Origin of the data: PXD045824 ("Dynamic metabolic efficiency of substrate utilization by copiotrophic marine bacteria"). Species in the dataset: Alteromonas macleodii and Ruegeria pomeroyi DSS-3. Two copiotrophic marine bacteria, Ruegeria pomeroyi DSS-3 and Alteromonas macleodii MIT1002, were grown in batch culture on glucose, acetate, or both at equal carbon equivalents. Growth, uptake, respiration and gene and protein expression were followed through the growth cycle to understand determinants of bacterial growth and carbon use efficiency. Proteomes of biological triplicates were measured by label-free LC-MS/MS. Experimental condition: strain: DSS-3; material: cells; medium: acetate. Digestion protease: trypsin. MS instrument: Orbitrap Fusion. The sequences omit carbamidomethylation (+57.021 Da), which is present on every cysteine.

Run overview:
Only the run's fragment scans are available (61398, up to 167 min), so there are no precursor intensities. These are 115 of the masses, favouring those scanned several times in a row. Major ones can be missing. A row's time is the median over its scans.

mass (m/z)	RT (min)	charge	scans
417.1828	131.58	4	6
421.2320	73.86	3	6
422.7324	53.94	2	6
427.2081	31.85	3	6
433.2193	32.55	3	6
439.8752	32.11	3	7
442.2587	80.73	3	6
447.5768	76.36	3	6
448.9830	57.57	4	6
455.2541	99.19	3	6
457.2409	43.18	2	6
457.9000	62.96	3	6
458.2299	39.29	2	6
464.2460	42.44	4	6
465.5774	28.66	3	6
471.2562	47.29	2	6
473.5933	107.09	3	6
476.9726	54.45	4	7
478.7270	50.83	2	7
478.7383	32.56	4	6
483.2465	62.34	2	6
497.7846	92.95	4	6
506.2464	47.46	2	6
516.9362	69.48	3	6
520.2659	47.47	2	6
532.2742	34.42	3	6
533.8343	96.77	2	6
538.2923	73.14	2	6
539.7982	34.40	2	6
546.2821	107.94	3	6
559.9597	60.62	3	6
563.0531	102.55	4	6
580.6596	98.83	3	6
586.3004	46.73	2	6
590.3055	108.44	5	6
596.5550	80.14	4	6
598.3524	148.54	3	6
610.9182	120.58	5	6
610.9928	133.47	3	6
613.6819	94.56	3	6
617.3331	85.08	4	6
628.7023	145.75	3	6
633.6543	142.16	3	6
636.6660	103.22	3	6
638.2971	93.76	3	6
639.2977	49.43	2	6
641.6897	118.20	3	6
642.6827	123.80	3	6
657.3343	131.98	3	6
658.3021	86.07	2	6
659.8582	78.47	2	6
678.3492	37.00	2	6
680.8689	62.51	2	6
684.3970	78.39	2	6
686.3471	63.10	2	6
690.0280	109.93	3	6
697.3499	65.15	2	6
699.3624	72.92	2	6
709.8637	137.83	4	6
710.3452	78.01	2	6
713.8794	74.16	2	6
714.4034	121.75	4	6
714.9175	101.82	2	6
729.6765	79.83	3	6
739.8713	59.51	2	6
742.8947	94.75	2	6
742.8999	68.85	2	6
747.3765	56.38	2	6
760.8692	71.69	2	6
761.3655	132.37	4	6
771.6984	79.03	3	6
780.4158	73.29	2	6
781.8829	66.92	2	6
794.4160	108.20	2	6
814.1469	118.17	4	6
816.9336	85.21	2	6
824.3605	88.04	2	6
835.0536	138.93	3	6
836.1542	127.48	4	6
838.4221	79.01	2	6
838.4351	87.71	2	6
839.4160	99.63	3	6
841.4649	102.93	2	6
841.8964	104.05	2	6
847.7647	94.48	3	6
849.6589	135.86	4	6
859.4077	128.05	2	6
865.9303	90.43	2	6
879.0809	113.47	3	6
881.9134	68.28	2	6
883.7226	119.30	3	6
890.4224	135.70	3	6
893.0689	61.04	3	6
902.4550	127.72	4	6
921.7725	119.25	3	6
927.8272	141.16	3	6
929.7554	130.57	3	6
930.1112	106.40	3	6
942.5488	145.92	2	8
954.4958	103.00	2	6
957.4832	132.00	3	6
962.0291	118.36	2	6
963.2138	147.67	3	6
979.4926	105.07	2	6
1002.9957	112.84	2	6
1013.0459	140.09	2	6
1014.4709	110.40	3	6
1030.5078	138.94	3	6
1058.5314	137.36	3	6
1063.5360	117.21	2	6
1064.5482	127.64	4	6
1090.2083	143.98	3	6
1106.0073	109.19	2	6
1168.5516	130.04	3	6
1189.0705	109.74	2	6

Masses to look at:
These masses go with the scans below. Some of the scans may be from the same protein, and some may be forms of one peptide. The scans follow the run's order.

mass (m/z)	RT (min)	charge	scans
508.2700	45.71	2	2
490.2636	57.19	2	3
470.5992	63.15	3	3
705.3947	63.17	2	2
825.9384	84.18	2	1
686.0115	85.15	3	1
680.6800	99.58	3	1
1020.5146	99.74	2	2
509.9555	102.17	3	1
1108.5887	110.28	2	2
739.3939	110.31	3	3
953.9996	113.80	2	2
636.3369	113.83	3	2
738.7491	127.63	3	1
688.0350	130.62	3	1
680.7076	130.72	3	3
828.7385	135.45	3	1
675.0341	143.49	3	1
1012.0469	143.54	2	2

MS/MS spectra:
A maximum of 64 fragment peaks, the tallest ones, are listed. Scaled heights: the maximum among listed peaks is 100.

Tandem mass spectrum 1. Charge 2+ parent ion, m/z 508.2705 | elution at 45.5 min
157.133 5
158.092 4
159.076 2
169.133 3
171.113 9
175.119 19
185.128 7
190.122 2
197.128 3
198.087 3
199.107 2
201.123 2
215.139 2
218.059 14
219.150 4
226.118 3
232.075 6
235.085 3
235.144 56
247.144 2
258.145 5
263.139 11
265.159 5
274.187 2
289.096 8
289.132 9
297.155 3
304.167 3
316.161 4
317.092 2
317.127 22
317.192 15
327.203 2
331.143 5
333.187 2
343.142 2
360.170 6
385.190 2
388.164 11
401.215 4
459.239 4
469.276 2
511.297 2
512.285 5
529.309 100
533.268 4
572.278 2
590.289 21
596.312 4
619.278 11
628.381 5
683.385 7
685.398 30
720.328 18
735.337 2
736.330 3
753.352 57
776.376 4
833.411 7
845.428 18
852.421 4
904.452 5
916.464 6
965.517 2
Peak annotations: 175.119 (y1), 333.187 (y3), 529.309 (y5), 265.159 (y5^2), 628.381 (y6), 685.398 (y7), 845.428 (y8), 916.464 (y9), 171.113 (b2), 331.143 (b3), 388.164 (b4), 158.092 (y1-17), 316.161 (y3-17), 511.297 (y5-18), 512.285 (y5-17), 360.170 (a4), 258.145 (int. VTG), 289.096 (int. ACG), 317.127 (int. CGV)
Suggested sequence: VACGVPVTGR
Estimated confidence: secure
Alternatives: none close
Likely co-fragmented peptide: IAITGSANDR/2 at m/z 509.27, with 185.128 (b2), 619.278 (y6), 720.328 (y7), 833.411 (y8), 904.452 (y9)

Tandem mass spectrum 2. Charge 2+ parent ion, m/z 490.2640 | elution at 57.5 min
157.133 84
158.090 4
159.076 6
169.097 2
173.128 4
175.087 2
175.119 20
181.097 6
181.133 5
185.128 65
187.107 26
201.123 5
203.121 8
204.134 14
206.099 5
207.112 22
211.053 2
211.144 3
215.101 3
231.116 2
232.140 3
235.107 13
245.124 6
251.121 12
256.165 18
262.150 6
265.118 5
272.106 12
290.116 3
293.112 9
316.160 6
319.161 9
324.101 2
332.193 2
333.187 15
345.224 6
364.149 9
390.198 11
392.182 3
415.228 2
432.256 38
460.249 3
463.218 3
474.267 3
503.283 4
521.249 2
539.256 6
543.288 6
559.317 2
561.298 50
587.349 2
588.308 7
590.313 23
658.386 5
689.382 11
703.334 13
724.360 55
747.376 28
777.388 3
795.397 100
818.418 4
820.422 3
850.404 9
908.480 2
Peak annotations: 175.119 (y1), 262.150 (y2), 333.187 (y3), 432.256 (y4), 561.298 (y5), 724.360 (y6), 795.397 (y7), 908.480 (y8), 185.128 (b2), 256.165 (b3), 158.090 (y1-17), 245.124 (y2-17), 316.160 (y3-17), 415.228 (y4-17), 543.288 (y5-18), 777.388 (y7-18), 157.133 (a2), 207.112 (int. AY-28), 235.107 (int. AY), 265.118 (int. YE-28), 293.112 (int. YE), 364.149 (int. AYE), 392.182 (int. YEV), 463.218 (int. AYEV)
Suggested sequence: ALAYEVASR
Estimated confidence: secure
Alternatives: none close
Likely co-fragmented peptide: GTMVSIADGK/2 at m/z 489.75, with 159.076 (b2), 204.134 (y2), 290.116 (b3), 319.161 (y3), 390.198 (y4), 503.283 (y5), 590.313 (y6), 689.382 (y7), 820.422 (y8)

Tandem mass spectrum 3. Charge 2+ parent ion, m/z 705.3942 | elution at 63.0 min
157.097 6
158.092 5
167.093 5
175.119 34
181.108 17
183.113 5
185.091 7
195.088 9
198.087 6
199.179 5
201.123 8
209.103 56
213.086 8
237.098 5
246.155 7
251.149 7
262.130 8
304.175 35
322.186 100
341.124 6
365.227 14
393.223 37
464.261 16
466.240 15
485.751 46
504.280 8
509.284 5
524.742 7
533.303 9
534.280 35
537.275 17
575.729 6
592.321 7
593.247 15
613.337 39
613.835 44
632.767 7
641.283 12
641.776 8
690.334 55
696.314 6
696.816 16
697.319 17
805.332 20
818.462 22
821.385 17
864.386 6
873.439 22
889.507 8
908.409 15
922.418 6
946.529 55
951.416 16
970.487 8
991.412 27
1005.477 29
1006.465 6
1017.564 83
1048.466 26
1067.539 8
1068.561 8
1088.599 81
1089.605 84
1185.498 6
Peak annotations: 175.119 (y1), 533.303 (y5), 818.462 (y8), 889.507 (y9), 946.529 (y10), 1017.564 (y11), 509.284 (y11^2), 1088.599 (y12), 613.337 (y13^2), 322.186 (b3), 393.223 (b4), 464.261 (b5), 592.321 (b7), 158.092 (y1-17), 304.175 (b3-18), 365.227 (a4), 181.108 (int. HA-28), 183.113 (int. LS-18), 201.123 (int. LS), 209.103 (int. HA), 251.149 (int. LH), 613.835 (y13^2 13C), 1089.605 (y12 13C)
Suggested sequence: ALHAAGASVVLSGTR
Estimated confidence: secure
Alternatives: none close

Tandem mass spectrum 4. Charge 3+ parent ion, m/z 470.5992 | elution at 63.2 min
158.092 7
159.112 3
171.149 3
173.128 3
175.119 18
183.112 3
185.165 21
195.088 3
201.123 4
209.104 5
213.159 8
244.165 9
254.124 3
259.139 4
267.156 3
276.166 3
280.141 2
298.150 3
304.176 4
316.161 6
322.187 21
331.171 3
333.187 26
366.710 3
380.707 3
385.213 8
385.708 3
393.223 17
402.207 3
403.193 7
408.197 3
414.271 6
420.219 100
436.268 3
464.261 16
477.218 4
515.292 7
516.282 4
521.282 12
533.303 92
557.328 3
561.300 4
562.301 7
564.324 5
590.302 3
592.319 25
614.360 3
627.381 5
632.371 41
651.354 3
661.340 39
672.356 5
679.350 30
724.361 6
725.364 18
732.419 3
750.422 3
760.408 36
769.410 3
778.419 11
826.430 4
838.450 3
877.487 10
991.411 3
Same neutral mass as scan 3, in a different charge state and at about the same time. Shared peaks include that scan's b3, b4, b5, b7, y1 and y5.
Peak annotations: 175.119 (y1), 276.166 (y2), 333.187 (y3), 420.219 (y4), 533.303 (y5), 267.156 (y5^2), 632.371 (y6), 322.187 (b3), 393.223 (b4), 464.261 (b5), 521.282 (b6), 592.319 (b7), 679.350 (b8), 778.419 (b9), 877.487 (b10), 158.092 (y1-17), 259.139 (y2-17), 316.161 (y3-17), 402.207 (y4-18), 403.193 (y4-17), 515.292 (y5-18), 614.360 (y6-18), 304.176 (b3-18), 661.340 (b8-18), 331.171 (b8-18^2), 760.408 (b9-18), 380.707 (b9-18^2), 436.268 (a5), 564.324 (a7), 651.354 (a8), 750.422 (a9), 173.128 (int. LS-28), 183.112 (int. LS-18), 185.165 (int. VL-28), 201.123 (int. LS), 209.104 (int. HA), 213.159 (int. VL), 280.141 (int. HAA)
Suggested sequence: ALHAAGASVVLSGTR
Estimated confidence: secure
Alternatives: none close

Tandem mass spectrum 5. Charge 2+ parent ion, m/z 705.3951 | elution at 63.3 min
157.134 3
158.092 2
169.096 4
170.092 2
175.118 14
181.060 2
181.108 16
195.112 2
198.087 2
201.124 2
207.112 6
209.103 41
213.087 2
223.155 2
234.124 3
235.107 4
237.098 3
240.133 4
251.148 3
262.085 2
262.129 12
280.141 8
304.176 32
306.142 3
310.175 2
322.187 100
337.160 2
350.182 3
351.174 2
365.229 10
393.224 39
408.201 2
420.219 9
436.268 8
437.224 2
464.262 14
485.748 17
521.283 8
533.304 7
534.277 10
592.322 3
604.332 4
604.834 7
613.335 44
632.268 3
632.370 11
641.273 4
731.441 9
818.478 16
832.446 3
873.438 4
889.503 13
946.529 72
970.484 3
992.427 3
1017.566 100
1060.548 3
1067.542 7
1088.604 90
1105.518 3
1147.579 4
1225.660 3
The same neutral mass as scan 4, at another charge and at about the same time. Recurring here: that scan's b4, b5, b6, b7, y1, y4, y5 and y6.
Peak annotations: 175.118 (y1), 420.219 (y4), 533.304 (y5), 632.370 (y6), 731.441 (y7), 818.478 (y8), 889.503 (y9), 946.529 (y10), 1017.566 (y11), 1088.604 (y12), 1225.660 (y13), 613.335 (y13^2), 322.187 (b3), 393.224 (b4), 464.262 (b5), 521.283 (b6), 592.322 (b7), 158.092 (y1-17), 604.332 (y13-18^2), 304.176 (b3-18), 157.134 (a2), 365.229 (a4), 436.268 (a5), 181.108 (int. HA-28), 201.124 (int. LS), 209.103 (int. HA), 223.155 (int. LH-28), 251.148 (int. LH), 280.141 (int. HAA), 337.160 (int. HAAG)
Suggested sequence: ALHAAGASVVLSGTR
Estimated confidence: secure
Alternatives: none close

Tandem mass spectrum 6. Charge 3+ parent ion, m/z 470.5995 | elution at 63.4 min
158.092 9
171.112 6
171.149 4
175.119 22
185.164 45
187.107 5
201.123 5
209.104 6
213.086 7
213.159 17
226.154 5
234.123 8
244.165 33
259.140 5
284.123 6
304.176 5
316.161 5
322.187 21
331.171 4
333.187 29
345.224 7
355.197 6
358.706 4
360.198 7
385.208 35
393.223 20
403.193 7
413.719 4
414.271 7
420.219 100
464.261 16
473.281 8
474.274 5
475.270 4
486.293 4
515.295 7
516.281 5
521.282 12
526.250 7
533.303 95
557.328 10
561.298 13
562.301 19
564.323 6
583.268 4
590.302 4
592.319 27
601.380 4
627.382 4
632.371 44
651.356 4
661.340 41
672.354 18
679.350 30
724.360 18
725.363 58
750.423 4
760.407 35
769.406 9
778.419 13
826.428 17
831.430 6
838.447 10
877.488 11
Same precursor as scan 4 and at about the same time. The peaks in common include that scan's b8, b9, b10, y1, y3, y4, y5 and y6.
Peak annotations: 175.119 (y1), 333.187 (y3), 420.219 (y4), 533.303 (y5), 632.371 (y6), 322.187 (b3), 393.223 (b4), 464.261 (b5), 521.282 (b6), 592.319 (b7), 679.350 (b8), 778.419 (b9), 877.488 (b10), 158.092 (y1-17), 259.140 (y2-17), 316.161 (y3-17), 403.193 (y4-17), 515.295 (y5-18), 516.281 (y5-17), 304.176 (b3-18), 661.340 (b8-18), 331.171 (b8-18^2), 760.407 (b9-18), 564.323 (a7), 651.356 (a8), 750.423 (a9), 185.164 (int. VL-28), 187.107 (int. SV), 201.123 (int. LS), 209.104 (int. HA), 213.159 (int. VL)
Suggested sequence: ALHAAGASVVLSGTR
Estimated confidence: secure
Alternatives: none close
Likely co-fragmented peptide: LGPDALEPK/2 at m/z 470.26, with 171.112 (b2), 244.165 (y2), 486.293 (y4), 557.328 (y5), 672.354 (y6), 769.406 (y7), 826.428 (y8)

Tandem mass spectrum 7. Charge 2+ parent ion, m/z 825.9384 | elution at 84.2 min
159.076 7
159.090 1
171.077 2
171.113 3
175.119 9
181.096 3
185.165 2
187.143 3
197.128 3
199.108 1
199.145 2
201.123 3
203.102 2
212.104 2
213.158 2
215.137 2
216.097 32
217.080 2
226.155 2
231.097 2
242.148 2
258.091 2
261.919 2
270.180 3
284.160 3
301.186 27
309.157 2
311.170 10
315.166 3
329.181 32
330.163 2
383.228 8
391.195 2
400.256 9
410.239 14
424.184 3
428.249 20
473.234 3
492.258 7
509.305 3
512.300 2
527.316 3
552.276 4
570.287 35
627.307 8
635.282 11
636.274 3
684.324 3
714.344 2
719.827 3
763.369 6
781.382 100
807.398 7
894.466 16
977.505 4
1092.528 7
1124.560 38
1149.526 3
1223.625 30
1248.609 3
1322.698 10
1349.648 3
Peak annotations: 473.234 (y4), 570.287 (y5), 627.307 (y6), 684.324 (y7), 781.382 (y8), 391.195 (y8^2), 894.466 (y9), 1124.560 (y11), 1223.625 (y12), 1322.698 (y13), 159.076 (b2), 216.097 (b3), 329.181 (b4), 428.249 (b5), 527.316 (b6), 552.276 (y5-18), 763.369 (y8-18), 311.170 (b4-18), 410.239 (b5-18), 509.305 (b6-18), 301.186 (a4), 400.256 (a5), 171.113 (int. GL), 185.165 (int. LV-28), 199.145 (int. VV), 201.123 (int. VT), 203.102 (int. TE-28), 212.104 (int. PN), 213.158 (int. LV), 231.097 (int. TE), 242.148 (int. AGL), 270.180 (int. GLV), 309.157 (int. PPN), 330.163 (int. VTE), 424.184 (int. PPND)
Suggested sequence: SAGLVVTEIPGGPPNDK
Estimated confidence: secure
Alternatives: none close

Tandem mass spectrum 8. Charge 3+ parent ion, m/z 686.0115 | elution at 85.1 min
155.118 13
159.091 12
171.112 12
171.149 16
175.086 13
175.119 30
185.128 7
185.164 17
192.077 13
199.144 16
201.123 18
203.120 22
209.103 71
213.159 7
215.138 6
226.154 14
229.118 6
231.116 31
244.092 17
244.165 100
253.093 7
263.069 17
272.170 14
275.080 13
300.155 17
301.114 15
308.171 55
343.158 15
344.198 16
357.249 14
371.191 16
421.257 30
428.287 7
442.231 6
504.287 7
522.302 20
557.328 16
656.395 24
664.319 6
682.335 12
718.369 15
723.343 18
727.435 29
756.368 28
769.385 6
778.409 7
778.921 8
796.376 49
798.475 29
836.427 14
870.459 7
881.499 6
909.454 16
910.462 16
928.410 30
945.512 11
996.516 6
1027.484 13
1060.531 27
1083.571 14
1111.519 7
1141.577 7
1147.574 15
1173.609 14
Peak annotations: 244.165 (y2), 357.249 (y3), 428.287 (y4), 557.328 (y5), 656.395 (y6), 727.435 (y7), 798.475 (y8), 945.512 (y9), 1060.531 (y10), 1147.574 (y11), 209.103 (b2), 308.171 (b3), 421.257 (b4), 522.302 (b5), 682.335 (b6), 796.376 (b7), 909.454 (b8), 1111.519 (b10), 226.154 (y2-18), 1083.571 (y11-64), 504.287 (b5-18), 664.319 (b6-18), 171.112 (int. AV), 185.128 (int. AL), 185.164 (int. VL-28), 201.123 (int. LS), 213.159 (int. VL), 215.138 (int. LT), 229.118 (int. VE), 263.069 (int. DM[Oxidation]), 275.080 (int. CN), 300.155 (int. AVE), 371.191 (int. AAVE), 910.462 (b8 13C)
Suggested sequence: AHVLTCNLSDM[Oxidation]AAVEALPK
Estimated confidence: secure
Alternatives: none close

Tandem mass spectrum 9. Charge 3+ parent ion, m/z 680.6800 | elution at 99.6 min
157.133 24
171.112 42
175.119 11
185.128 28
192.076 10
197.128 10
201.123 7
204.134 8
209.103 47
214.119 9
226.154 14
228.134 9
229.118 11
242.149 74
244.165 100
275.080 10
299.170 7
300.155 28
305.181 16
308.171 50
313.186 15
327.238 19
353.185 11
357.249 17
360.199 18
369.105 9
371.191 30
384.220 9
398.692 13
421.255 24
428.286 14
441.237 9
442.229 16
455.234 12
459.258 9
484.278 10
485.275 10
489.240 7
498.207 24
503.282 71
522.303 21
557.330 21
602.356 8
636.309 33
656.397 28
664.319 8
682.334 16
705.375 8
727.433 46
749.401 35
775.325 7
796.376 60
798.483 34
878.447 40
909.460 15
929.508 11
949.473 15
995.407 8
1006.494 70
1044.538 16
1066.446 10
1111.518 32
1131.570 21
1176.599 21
Against scan 8, this peptide measures about 15.99 Da lighter. Shared peaks include that scan's b8, b10, y2, y3, y4, y5, y6 and y7. Shifted by that mass: scan 8's y9 to 929.508, y10 to 1044.538, y11 to 1131.570.
Peak annotations: 244.165 (y2), 357.249 (y3), 428.286 (y4), 557.330 (y5), 656.397 (y6), 727.433 (y7), 929.508 (y9), 1044.538 (y10), 1131.570 (y11), 209.103 (b2), 308.171 (b3), 421.255 (b4), 522.303 (b5), 682.334 (b6), 796.376 (b7), 398.692 (b7^2), 909.460 (b8), 455.234 (b8^2), 1111.518 (b10), 226.154 (y2-18), 664.319 (b6-18), 157.133 (int. AL-28), 171.112 (int. AV), 185.128 (int. AL), 201.123 (int. LS), 228.134 (int. NL), 229.118 (int. VE), 242.149 (int. AAV), 275.080 (int. CN), 300.155 (int. AVE), 371.191 (int. AAVE)
Suggested sequence: AHVLTCNLSDMAAVEALPK
Estimated confidence: secure
Alternatives: none close

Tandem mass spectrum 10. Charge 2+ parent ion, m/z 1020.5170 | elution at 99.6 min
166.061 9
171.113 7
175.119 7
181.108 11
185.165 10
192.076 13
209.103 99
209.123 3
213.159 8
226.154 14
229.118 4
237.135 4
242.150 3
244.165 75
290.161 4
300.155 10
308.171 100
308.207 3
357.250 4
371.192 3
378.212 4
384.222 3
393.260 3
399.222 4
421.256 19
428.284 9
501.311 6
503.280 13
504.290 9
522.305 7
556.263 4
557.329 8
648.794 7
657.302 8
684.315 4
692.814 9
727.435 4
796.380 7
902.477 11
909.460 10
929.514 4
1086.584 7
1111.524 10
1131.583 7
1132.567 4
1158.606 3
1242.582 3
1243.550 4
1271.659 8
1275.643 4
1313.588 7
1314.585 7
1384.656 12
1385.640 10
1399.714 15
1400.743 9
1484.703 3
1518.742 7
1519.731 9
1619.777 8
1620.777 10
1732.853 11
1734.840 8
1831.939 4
The same neutral mass as scan 9, in a different charge state and at about the same time. The peaks in common include that scan's b10, y2, y3, y4, y5, y7, y9 and y11.
Peak annotations: 244.165 (y2), 357.250 (y3), 428.284 (y4), 557.329 (y5), 727.435 (y7), 929.514 (y9), 1131.583 (y11), 1518.742 (y14), 1619.777 (y15), 1732.853 (y16), 1831.939 (y17), 209.103 (b2), 308.171 (b3), 421.256 (b4), 522.305 (b5), 796.380 (b7), 909.460 (b8), 1111.524 (b10), 556.263 (b10^2), 1313.588 (b12), 657.302 (b12^2), 1384.656 (b13), 692.814 (b13^2), 226.154 (y2-18), 290.161 (b3-18), 504.290 (b5-18), 648.794 (b12-17^2), 684.315 (b13-17^2), 181.108 (a2), 393.260 (a4), 171.113 (int. AV), 185.165 (int. VL-28), 213.159 (int. VL), 229.118 (int. VE), 237.135 (int. HV), 242.150 (int. AAV), 300.155 (int. AVE), 371.192 (int. AAVE), 1314.585 (b12 13C), 1620.777 (y15 13C)
Suggested sequence: AHVLTCNLSDMAAVEALPK
Estimated confidence: secure
Alternatives: none close

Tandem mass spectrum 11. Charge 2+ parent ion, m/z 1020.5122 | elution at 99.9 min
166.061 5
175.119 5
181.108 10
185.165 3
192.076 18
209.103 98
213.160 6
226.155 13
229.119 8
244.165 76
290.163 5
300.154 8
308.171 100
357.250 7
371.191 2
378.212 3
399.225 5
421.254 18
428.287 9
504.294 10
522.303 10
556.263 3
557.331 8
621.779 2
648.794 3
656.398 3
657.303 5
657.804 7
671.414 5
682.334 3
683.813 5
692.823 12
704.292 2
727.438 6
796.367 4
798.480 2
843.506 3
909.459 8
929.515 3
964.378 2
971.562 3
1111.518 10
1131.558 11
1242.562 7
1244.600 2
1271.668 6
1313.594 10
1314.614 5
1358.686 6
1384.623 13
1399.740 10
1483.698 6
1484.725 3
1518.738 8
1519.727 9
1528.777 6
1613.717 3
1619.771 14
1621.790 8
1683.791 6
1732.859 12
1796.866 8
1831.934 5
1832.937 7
The same neutral mass as scan 9, at another charge and at about the same time. The peaks in common include that scan's y2, y3, y4, y5, y6, y7, y9 and y11.
Peak annotations: 244.165 (y2), 357.250 (y3), 428.287 (y4), 557.331 (y5), 656.398 (y6), 727.438 (y7), 798.480 (y8), 929.515 (y9), 1131.558 (y11), 1358.686 (y13), 1518.738 (y14), 1619.771 (y15), 1732.859 (y16), 1831.934 (y17), 209.103 (b2), 308.171 (b3), 421.254 (b4), 522.303 (b5), 682.334 (b6), 796.367 (b7), 909.459 (b8), 1111.518 (b10), 556.263 (b10^2), 1242.562 (b11), 621.779 (b11^2), 1313.594 (b12), 657.303 (b12^2), 1384.623 (b13), 692.823 (b13^2), 1483.698 (b14), 1683.791 (b16), 1796.866 (b17), 226.155 (y2-18), 290.163 (b3-18), 504.294 (b5-18), 648.794 (b12-17^2), 683.813 (b13-18^2), 181.108 (a2), 185.165 (int. VL-28), 213.160 (int. VL), 229.119 (int. VE), 300.154 (int. AVE), 371.191 (int. AAVE), 657.804 (b12^2 13C), 1832.937 (y17 13C)
Suggested sequence: AHVLTCNLSDMAAVEALPK
Estimated confidence: secure
Alternatives: none close

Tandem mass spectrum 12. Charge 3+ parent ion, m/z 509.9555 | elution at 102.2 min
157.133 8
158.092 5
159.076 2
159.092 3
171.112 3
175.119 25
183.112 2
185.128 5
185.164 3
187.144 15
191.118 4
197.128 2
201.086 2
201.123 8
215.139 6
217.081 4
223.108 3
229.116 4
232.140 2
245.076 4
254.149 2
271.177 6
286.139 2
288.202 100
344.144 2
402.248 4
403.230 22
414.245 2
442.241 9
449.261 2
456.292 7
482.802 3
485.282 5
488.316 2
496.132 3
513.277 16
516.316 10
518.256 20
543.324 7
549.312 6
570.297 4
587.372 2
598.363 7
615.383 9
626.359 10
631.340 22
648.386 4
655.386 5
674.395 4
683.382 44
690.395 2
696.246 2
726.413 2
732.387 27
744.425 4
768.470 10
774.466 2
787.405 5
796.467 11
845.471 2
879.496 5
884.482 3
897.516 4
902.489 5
Peak annotations: 175.119 (y1), 288.202 (y2), 403.230 (y3), 518.256 (y4), 631.340 (y5), 732.387 (y6), 845.471 (y7), 902.489 (y8), 442.241 (b4), 513.277 (b5), 626.359 (b6), 683.382 (b7), 796.467 (b8), 897.516 (b9), 449.261 (b9^2), 158.092 (y1-17), 271.177 (y2-17), 884.482 (y8-18), 879.496 (b9-18), 414.245 (a4), 485.282 (a5), 598.363 (a6), 655.386 (a7), 768.470 (a8), 157.133 (int. AL-28), 171.112 (int. LG), 185.128 (int. AL), 187.144 (int. LT-28), 197.128 (int. LT-18), 201.086 (int. EA), 201.123 (int. VE-28), 215.139 (int. LT), 229.116 (int. VE), 344.144 (int. LDD)
Suggested sequence: GRVEALGLTLDDLR
Estimated confidence: secure
Alternatives: none close

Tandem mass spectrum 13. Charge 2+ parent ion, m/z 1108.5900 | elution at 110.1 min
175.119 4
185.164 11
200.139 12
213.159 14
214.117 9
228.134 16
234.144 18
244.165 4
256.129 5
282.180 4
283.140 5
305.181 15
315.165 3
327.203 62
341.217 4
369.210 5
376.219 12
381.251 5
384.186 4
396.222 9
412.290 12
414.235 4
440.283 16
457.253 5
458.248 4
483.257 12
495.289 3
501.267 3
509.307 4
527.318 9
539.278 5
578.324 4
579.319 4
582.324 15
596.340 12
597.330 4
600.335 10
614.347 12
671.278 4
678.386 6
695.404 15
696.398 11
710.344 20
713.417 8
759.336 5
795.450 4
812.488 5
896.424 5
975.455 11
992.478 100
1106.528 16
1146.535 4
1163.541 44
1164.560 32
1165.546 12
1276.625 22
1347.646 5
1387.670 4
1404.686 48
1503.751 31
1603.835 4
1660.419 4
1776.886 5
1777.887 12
Peak annotations: 234.144 (y2), 305.181 (y3), 376.219 (y4), 539.278 (y5), 710.344 (y7), 992.478 (y10), 1106.528 (y11), 1163.541 (y12), 1276.625 (y13), 1347.646 (y14), 1404.686 (y15), 1503.751 (y16), 1776.886 (y19), 213.159 (b2), 327.203 (b3), 440.283 (b4), 527.318 (b5), 614.347 (b6), 713.417 (b7), 812.488 (b8), 975.455 (y10-17), 1387.670 (y15-17), 509.307 (b5-18), 596.340 (b6-18), 597.330 (b6-17), 695.404 (b7-18), 696.398 (b7-17), 795.450 (b8-17), 185.164 (a2), 412.290 (a4), 200.139 (int. NI-28), 214.117 (int. VN), 228.134 (int. NI), 283.140 (int. PGQ), 315.165 (int. NIS), 341.217 (int. VGAI), 414.235 (int. VNIS)
Suggested sequence: IVNISSVVGAIGNPGQGNYAASK
Estimated confidence: secure
Alternatives: none close

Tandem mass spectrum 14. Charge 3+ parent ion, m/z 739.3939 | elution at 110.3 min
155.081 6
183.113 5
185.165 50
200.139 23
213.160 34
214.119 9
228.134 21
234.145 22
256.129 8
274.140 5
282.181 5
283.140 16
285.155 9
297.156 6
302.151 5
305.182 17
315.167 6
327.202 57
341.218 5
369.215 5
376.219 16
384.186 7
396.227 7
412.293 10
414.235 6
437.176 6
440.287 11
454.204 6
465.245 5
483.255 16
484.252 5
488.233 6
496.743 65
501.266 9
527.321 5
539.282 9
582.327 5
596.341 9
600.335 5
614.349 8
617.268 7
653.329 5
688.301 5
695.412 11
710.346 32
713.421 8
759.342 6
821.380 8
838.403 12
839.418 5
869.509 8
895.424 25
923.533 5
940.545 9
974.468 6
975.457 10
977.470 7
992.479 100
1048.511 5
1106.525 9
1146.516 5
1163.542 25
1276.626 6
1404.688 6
The same neutral mass as scan 13, at another charge and at about the same time. Shared peaks include scan 13's y4, y5, y7, y10, y11, y12, y13 and y15.
Peak annotations: 234.145 (y2), 305.182 (y3), 376.219 (y4), 539.282 (y5), 653.329 (y6), 710.346 (y7), 838.403 (y8), 895.424 (y9), 992.479 (y10), 496.743 (y10^2), 1106.525 (y11), 1163.542 (y12), 1276.626 (y13), 1404.688 (y15), 213.160 (b2), 327.202 (b3), 440.287 (b4), 527.321 (b5), 614.349 (b6), 713.421 (b7), 869.509 (b9), 940.545 (b10), 821.380 (y8-17), 974.468 (y10-18), 975.457 (y10-17), 488.233 (y10-17^2), 1146.516 (y12-17), 596.341 (b6-18), 695.412 (b7-18), 185.165 (a2), 412.293 (a4), 155.081 (int. PG), 200.139 (int. NI-28), 214.119 (int. VN), 228.134 (int. NI), 256.129 (int. SSV-18), 274.140 (int. SSV), 283.140 (int. PGQ), 285.155 (int. IGN), 297.156 (int. NIS-18), 315.167 (int. NIS), 341.218 (int. VGAI), 414.235 (int. VNIS), 454.204 (int. PGQGN), 617.268 (int. PGQGNY)
Suggested sequence: IVNISSVVGAIGNPGQGNYAASK
Estimated confidence: secure
Alternatives: none close

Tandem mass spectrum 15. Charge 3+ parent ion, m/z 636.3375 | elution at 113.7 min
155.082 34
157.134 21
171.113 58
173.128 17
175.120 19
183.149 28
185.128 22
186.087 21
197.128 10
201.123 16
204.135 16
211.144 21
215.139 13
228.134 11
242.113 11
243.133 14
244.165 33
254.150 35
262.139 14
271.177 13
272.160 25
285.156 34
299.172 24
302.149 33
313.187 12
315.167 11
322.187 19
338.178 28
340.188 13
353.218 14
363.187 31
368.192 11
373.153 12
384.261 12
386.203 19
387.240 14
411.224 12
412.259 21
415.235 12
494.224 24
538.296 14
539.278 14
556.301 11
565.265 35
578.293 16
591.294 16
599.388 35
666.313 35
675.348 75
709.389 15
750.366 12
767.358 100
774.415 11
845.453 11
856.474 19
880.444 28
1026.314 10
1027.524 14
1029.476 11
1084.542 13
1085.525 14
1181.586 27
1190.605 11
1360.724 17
Peak annotations: 262.139 (y2), 363.187 (y3), 494.224 (y4), 565.265 (y5), 666.313 (y6), 767.358 (y7), 880.444 (y8), 1084.542 (y10), 1181.586 (y11), 591.294 (y11^2), 171.113 (b2), 272.160 (b3), 254.150 (b3-18), 353.218 (b4-18), 538.296 (b6-18), 539.278 (b6-17), 709.389 (b8-17), 244.165 (a3), 155.082 (int. PG), 173.128 (int. TV-28), 186.087 (int. NA), 197.128 (int. IT-18), 201.123 (int. TV), 215.139 (int. IT), 285.156 (int. VNA), 302.149 (int. PGF), 315.167 (int. TVN), 386.203 (int. TVNA), 415.235 (int. PGFI)
Suggested sequence: GITVNAVAPGFITTAMTDK
Estimated confidence: secure
Alternatives: none close
Likely co-fragmented peptide: IAAGVPIEAISQVSHQVAVPGSMVGK/4 at m/z 637.10, with 185.128 (b2), 204.135 (y2), 313.187 (b4), 578.293 (y6), 675.348 (y7), 774.415 (y8), 845.453 (y9)

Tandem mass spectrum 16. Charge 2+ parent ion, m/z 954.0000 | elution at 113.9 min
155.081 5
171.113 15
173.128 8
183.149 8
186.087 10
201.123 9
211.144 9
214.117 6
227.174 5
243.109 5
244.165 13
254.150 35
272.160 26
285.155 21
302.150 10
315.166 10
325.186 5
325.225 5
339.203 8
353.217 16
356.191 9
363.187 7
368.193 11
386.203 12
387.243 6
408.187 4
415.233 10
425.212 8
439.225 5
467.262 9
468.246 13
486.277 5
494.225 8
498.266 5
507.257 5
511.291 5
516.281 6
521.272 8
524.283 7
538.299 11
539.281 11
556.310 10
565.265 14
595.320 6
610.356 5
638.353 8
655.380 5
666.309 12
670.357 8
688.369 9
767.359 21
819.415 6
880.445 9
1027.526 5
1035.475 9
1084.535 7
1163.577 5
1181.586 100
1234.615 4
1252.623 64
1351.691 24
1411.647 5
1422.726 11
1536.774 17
The same neutral mass as scan 15, at another charge and at about the same time. The peaks in common include that scan's y3, y4, y5, y6, y7, y8, y10 and y11.
Peak annotations: 363.187 (y3), 494.225 (y4), 565.265 (y5), 666.309 (y6), 767.359 (y7), 880.445 (y8), 1084.535 (y10), 1181.586 (y11), 1252.623 (y12), 1351.691 (y13), 1422.726 (y14), 1536.774 (y15), 171.113 (b2), 272.160 (b3), 556.310 (b6), 655.380 (b7), 1163.577 (y11-18), 1234.615 (y12-18), 254.150 (b3-18), 353.217 (b4-18), 467.262 (b5-18), 468.246 (b5-17), 538.299 (b6-18), 539.281 (b6-17), 638.353 (b7-17), 244.165 (a3), 155.081 (int. PG), 173.128 (int. TV-28), 186.087 (int. NA), 201.123 (int. TV), 214.117 (int. VN), 285.155 (int. VNA), 302.150 (int. PGF), 315.166 (int. TVN), 325.186 (int. VAPG), 339.203 (int. AVAP), 356.191 (int. NAVA), 386.203 (int. TVNA), 415.233 (int. PGFI), 516.281 (int. PGFIT)
Suggested sequence: GITVNAVAPGFITTAMTDK
Estimated confidence: secure
Alternatives: none close

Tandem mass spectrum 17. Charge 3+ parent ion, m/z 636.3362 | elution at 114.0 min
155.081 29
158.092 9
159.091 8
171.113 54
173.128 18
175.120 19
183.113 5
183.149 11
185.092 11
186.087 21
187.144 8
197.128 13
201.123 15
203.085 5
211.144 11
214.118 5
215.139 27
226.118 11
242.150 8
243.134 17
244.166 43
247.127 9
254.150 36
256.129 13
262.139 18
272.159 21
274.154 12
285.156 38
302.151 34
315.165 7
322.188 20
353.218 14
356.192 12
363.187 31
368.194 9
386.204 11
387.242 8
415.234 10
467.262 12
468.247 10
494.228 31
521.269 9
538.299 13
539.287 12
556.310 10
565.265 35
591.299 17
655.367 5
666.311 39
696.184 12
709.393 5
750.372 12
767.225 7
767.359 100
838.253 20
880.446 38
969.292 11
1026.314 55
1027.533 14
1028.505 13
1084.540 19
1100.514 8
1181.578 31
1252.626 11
The same neutral mass as scan 16, in a different charge state and at about the same time. Shared peaks include scan 16's y4, y5, y6, y7, y8, y10, y11 and y12.
Peak annotations: 262.139 (y2), 363.187 (y3), 494.228 (y4), 565.265 (y5), 666.311 (y6), 767.359 (y7), 880.446 (y8), 1084.540 (y10), 1181.578 (y11), 591.299 (y11^2), 1252.626 (y12), 171.113 (b2), 272.159 (b3), 556.310 (b6), 655.367 (b7), 254.150 (b3-18), 353.218 (b4-18), 467.262 (b5-18), 468.247 (b5-17), 538.299 (b6-18), 539.287 (b6-17), 709.393 (b8-17), 244.166 (a3), 155.081 (int. PG), 158.092 (int. NA-28), 173.128 (int. TV-28), 183.113 (int. TV-18), 186.087 (int. NA), 187.144 (int. IT-28), 197.128 (int. IT-18), 201.123 (int. TV), 203.085 (int. AM), 214.118 (int. VN), 215.139 (int. IT), 226.118 (int. APG), 242.150 (int. AVA), 285.156 (int. VNA), 302.151 (int. PGF), 315.165 (int. TVN), 356.192 (int. NAVA), 386.204 (int. TVNA), 415.234 (int. PGFI)
Suggested sequence: GITVNAVAPGFITTAMTDK
Estimated confidence: secure
Alternatives: none close

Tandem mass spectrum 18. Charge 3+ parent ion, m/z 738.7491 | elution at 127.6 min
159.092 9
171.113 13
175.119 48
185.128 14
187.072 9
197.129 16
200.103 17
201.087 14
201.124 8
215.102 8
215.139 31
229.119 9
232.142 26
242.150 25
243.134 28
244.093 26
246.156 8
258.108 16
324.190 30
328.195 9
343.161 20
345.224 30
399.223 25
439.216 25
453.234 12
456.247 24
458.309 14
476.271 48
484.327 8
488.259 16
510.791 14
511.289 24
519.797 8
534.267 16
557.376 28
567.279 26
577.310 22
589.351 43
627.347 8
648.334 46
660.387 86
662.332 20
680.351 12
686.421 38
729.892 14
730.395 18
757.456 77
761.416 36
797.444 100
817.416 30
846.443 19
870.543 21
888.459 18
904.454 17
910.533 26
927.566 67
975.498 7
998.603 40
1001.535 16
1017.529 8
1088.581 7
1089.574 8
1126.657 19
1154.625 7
Peak annotations: 175.119 (y1), 246.156 (y2), 345.224 (y3), 458.309 (y4), 557.376 (y5), 686.421 (y6), 757.456 (y7), 870.543 (y8), 927.566 (y9), 998.603 (y10), 1126.657 (y11), 243.134 (b2), 534.267 (b5), 904.454 (b8), 1017.529 (b9), 1088.581 (b10), 328.195 (y3-17), 910.533 (y9-17), 215.139 (a2), 242.150 (int. AGI)
Suggested sequence: LEPGHLEQLAQAGIAEVIVAR
Estimated confidence: secure
Alternatives: none close

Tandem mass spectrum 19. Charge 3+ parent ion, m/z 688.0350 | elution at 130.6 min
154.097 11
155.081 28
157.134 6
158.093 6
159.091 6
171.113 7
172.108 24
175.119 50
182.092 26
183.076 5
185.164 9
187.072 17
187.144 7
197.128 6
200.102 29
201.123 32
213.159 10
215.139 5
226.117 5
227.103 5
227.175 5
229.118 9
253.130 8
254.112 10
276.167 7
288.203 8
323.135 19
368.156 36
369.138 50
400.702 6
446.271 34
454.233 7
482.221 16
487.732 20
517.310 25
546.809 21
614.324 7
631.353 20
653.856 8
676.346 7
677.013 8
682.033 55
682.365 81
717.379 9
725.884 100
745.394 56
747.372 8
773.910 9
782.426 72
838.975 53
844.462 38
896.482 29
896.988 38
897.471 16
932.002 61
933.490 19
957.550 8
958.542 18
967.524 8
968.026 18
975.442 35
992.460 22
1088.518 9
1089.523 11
Peak annotations: 175.119 (y1), 276.167 (y2), 446.271 (y4), 517.310 (y5), 631.353 (y6), 745.394 (y7), 844.462 (y8), 957.550 (y9), 653.856 (y12^2), 725.884 (y14^2), 782.426 (y15^2), 838.975 (y16^2), 896.482 (y17^2), 932.002 (y18^2), 967.524 (y19^2), 200.102 (b2), 992.460 (b10), 158.093 (y1-17), 614.324 (y6-17), 717.379 (y14-17^2), 773.910 (y15-17^2), 182.092 (b2-18), 183.076 (b2-17), 253.130 (b3-18), 254.112 (b3-17), 368.156 (b4-18), 369.138 (b4-17), 482.221 (b5-17), 975.442 (b10-17), 1088.518 (b11-17), 172.108 (a2), 682.033 (p-18^3), 682.365 (p-17^3), 171.113 (int. LG), 185.164 (int. LV-28), 187.072 (int. AD), 187.144 (int. IT-28), 197.128 (int. IT-18), 201.123 (int. DL-28), 213.159 (int. LV), 215.139 (int. IT), 227.175 (int. LL), 229.118 (int. DL), 896.988 (y17^2 13C), 968.026 (y19^2 13C), 1089.523 (b11-17 13C)
Suggested sequence: QAADLLGSVDILVNNAGITR, carrying a sodium ion in place of a proton (+21.982 Da) at an undetermined site
Estimated confidence: probable
Alternatives: none close

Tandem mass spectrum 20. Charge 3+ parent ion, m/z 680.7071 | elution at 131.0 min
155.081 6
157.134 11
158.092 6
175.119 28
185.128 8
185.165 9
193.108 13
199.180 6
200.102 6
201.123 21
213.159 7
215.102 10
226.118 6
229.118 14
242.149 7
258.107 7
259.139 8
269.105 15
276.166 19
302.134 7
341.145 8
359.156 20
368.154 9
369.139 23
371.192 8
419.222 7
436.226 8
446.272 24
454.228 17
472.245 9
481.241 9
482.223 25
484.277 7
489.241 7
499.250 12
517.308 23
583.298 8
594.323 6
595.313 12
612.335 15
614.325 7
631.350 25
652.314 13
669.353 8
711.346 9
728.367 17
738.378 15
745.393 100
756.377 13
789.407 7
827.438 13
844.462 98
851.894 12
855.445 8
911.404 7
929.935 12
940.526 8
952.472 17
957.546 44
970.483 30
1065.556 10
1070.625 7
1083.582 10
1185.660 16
Against scan 19, the neutral mass is about 21.98 Da lighter. The peaks in common include that scan's y1, y2, y4, y5, y6, y7, y8 and y9. Moved by the same mass: scan 19's b10 to 970.483.
Peak annotations: 175.119 (y1), 276.166 (y2), 446.272 (y4), 517.308 (y5), 631.350 (y6), 745.393 (y7), 844.462 (y8), 957.546 (y9), 1070.625 (y10), 1185.660 (y11), 200.102 (b2), 499.250 (b5), 612.335 (b6), 669.353 (b7), 970.483 (b10), 158.092 (y1-17), 259.139 (y2-17), 614.325 (y6-17), 728.367 (y7-17), 827.438 (y8-17), 940.526 (y9-17), 368.154 (b4-18), 369.139 (b4-17), 481.241 (b5-18), 482.223 (b5-17), 594.323 (b6-18), 595.313 (b6-17), 738.378 (b8-18), 952.472 (b10-18), 1065.556 (b11-18), 185.165 (int. LV-28), 201.123 (int. DL-28), 213.159 (int. LV), 215.102 (int. VD), 229.118 (int. DL), 242.149 (int. AGI), 258.107 (int. AAD), 302.134 (int. SVD), 359.156 (int. GSVD), 371.192 (int. AADL)
Suggested sequence: QAADLLGSVDILVNNAGITR
Estimated confidence: secure
Alternatives: none close

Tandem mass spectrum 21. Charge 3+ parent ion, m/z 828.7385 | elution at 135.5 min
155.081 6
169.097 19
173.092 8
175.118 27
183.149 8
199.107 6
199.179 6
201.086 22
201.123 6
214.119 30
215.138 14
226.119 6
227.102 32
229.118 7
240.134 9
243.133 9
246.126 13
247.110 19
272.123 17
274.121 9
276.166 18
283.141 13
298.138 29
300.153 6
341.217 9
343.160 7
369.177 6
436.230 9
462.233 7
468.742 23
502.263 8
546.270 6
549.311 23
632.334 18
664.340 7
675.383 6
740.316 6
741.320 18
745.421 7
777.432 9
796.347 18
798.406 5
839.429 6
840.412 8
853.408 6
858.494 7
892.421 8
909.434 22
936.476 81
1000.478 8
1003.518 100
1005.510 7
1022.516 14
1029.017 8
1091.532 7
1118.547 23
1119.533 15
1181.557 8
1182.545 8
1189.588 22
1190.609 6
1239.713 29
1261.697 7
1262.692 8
Peak annotations: 175.118 (y1), 436.230 (y4), 549.311 (y5), 664.340 (y6), 777.432 (y7), 1003.518 (y9), 502.263 (y9^2), 1118.547 (y10), 1189.588 (y11), 169.097 (b2), 298.138 (b3), 796.347 (b8), 909.434 (b9), 1022.516 (b10), 1182.545 (b11), 300.153 (int. DAL), 343.160 (int. DLGG)
Suggested sequence: APEQPSDALLCLADPELDLGGFR
Estimated confidence: secure
Alternatives: none close

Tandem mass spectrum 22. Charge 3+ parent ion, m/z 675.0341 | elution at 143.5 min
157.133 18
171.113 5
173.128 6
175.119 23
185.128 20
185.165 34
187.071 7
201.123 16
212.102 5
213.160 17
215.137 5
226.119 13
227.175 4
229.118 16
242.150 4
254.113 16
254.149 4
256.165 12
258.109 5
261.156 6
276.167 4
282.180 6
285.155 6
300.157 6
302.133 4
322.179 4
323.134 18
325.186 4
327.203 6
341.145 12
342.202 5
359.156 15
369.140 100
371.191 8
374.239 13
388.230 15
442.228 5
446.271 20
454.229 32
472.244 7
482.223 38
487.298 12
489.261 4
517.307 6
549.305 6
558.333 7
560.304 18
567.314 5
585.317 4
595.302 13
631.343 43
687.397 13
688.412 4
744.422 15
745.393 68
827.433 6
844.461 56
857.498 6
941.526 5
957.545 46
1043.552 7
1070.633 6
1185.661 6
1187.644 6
Against scan 20, this peptide measures about 17.02 Da lighter. Recurring here: scan 20's y2, y4, y5, y7, y8, y9, y10 and y11. Shifted by that mass: that scan's b5 to 482.223, b6 to 595.302.
Peak annotations: 175.119 (y1), 276.167 (y2), 446.271 (y4), 517.307 (y5), 745.393 (y7), 844.461 (y8), 957.545 (y9), 1070.633 (y10), 1185.661 (y11), 254.113 (b3), 369.140 (b4), 482.223 (b5), 595.302 (b6), 827.433 (y8-17), 226.119 (a3), 341.145 (a4), 454.229 (a5), 567.314 (a6), 171.113 (int. LG), 185.165 (int. LV-28), 187.071 (int. AD), 201.123 (int. DL-28), 213.160 (int. LV), 215.137 (int. IT), 227.175 (int. LL), 229.118 (int. DL), 242.150 (int. AGI), 258.109 (int. AAD), 300.157 (int. ADL), 302.133 (int. SVD), 327.203 (int. LVN), 342.202 (int. DLL), 359.156 (int. GSVD), 371.191 (int. AADL)
Suggested sequence: [Gln->pyro-Glu]-QAADLLGSVDILVNNAGITR
Estimated confidence: secure
Alternatives: none close

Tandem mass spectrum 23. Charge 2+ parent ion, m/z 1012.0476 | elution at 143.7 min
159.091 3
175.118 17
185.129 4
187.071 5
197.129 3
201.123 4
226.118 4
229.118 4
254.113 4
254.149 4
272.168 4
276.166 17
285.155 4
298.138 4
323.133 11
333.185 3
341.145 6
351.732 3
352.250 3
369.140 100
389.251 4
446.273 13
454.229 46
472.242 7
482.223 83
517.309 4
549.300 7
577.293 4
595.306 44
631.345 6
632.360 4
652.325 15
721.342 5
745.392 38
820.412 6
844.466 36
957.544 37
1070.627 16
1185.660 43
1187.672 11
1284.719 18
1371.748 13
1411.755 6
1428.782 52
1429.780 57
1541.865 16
Same neutral mass as scan 22, in a different charge state and at about the same time. The peaks in common include scan 22's y2, y4, y5, y7, y8, y9, y10 and y11.
Peak annotations: 175.118 (y1), 276.166 (y2), 389.251 (y3), 446.273 (y4), 517.309 (y5), 631.345 (y6), 745.392 (y7), 844.466 (y8), 957.544 (y9), 1070.627 (y10), 1185.660 (y11), 1284.719 (y12), 1371.748 (y13), 1428.782 (y14), 1541.865 (y15), 254.113 (b3), 369.140 (b4), 482.223 (b5), 595.306 (b6), 652.325 (b7), 1411.755 (y14-17), 577.293 (b6-18), 721.342 (b8-18), 820.412 (b9-18), 226.118 (a3), 341.145 (a4), 454.229 (a5), 187.071 (int. AD), 201.123 (int. DL-28), 229.118 (int. DL), 1429.780 (y14 13C)
Suggested sequence: [Gln->pyro-Glu]-QAADLLGSVDILVNNAGITR
Estimated confidence: secure
Alternatives: none close

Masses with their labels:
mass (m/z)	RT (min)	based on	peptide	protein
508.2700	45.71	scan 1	VACGVPVTGR	Molybdopterin biosynthesis protein (Q5LQ57)
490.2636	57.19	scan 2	ALAYEVASR	fabG
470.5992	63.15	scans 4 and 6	ALHAAGASVVLSGTR	fabG
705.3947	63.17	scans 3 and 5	ALHAAGASVVLSGTR	fabG
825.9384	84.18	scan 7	SAGLVVTEIPGGPPNDK	Molybdopterin biosynthesis protein (Q5LQ57)
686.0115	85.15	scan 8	AHVLTCNLSDM[Oxidation]AAVEALPK	fabG
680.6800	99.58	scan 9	AHVLTCNLSDMAAVEALPK	fabG
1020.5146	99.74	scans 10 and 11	AHVLTCNLSDMAAVEALPK	fabG
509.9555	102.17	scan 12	GRVEALGLTLDDLR	Molybdopterin biosynthesis protein (Q5LQ57)
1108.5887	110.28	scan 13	IVNISSVVGAIGNPGQGNYAASK	fabG
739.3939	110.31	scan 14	IVNISSVVGAIGNPGQGNYAASK	fabG
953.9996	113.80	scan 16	GITVNAVAPGFITTAMTDK	fabG
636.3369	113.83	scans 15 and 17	GITVNAVAPGFITTAMTDK	fabG
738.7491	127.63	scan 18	LEPGHLEQLAQAGIAEVIVAR	Molybdopterin biosynthesis protein (Q5LQ57)
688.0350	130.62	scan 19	QAADLLGSVDILVNNAGITR and a sodium ion in place of a proton (+21.982 Da), position not fixed by the fragments	fabG
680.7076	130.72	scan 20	QAADLLGSVDILVNNAGITR	fabG
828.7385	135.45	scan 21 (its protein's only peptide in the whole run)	APEQPSDALLCLADPELDLGGFR	Roadblock/LAMTOR2 domain-containing protein (Q5LUI7) (rests on one peptide)
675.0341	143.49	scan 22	[Gln->pyro-Glu]-QAADLLGSVDILVNNAGITR	fabG
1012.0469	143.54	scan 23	[Gln->pyro-Glu]-QAADLLGSVDILVNNAGITR	fabG

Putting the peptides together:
- Scans 1, 7, 12 and 18: 4 peptides of Molybdopterin biosynthesis protein (SPO2639, Q5LQ57). These scans cover residues 33-53, 170-186, 193-206 and 298-307 of its 346 residues.
- Scans 2, 3, 4, 5, 6, 8, 9, 10, 11, 13, 14, 15, 16, 17, 19, 20, 22 and 23: 6 peptides of 3-oxoacyl-[acyl-carrier-protein] reductase (fabG, Q5LR56). These scans cover residues 25-39, 54-92, 134-156 and 165-192 of its 245 residues.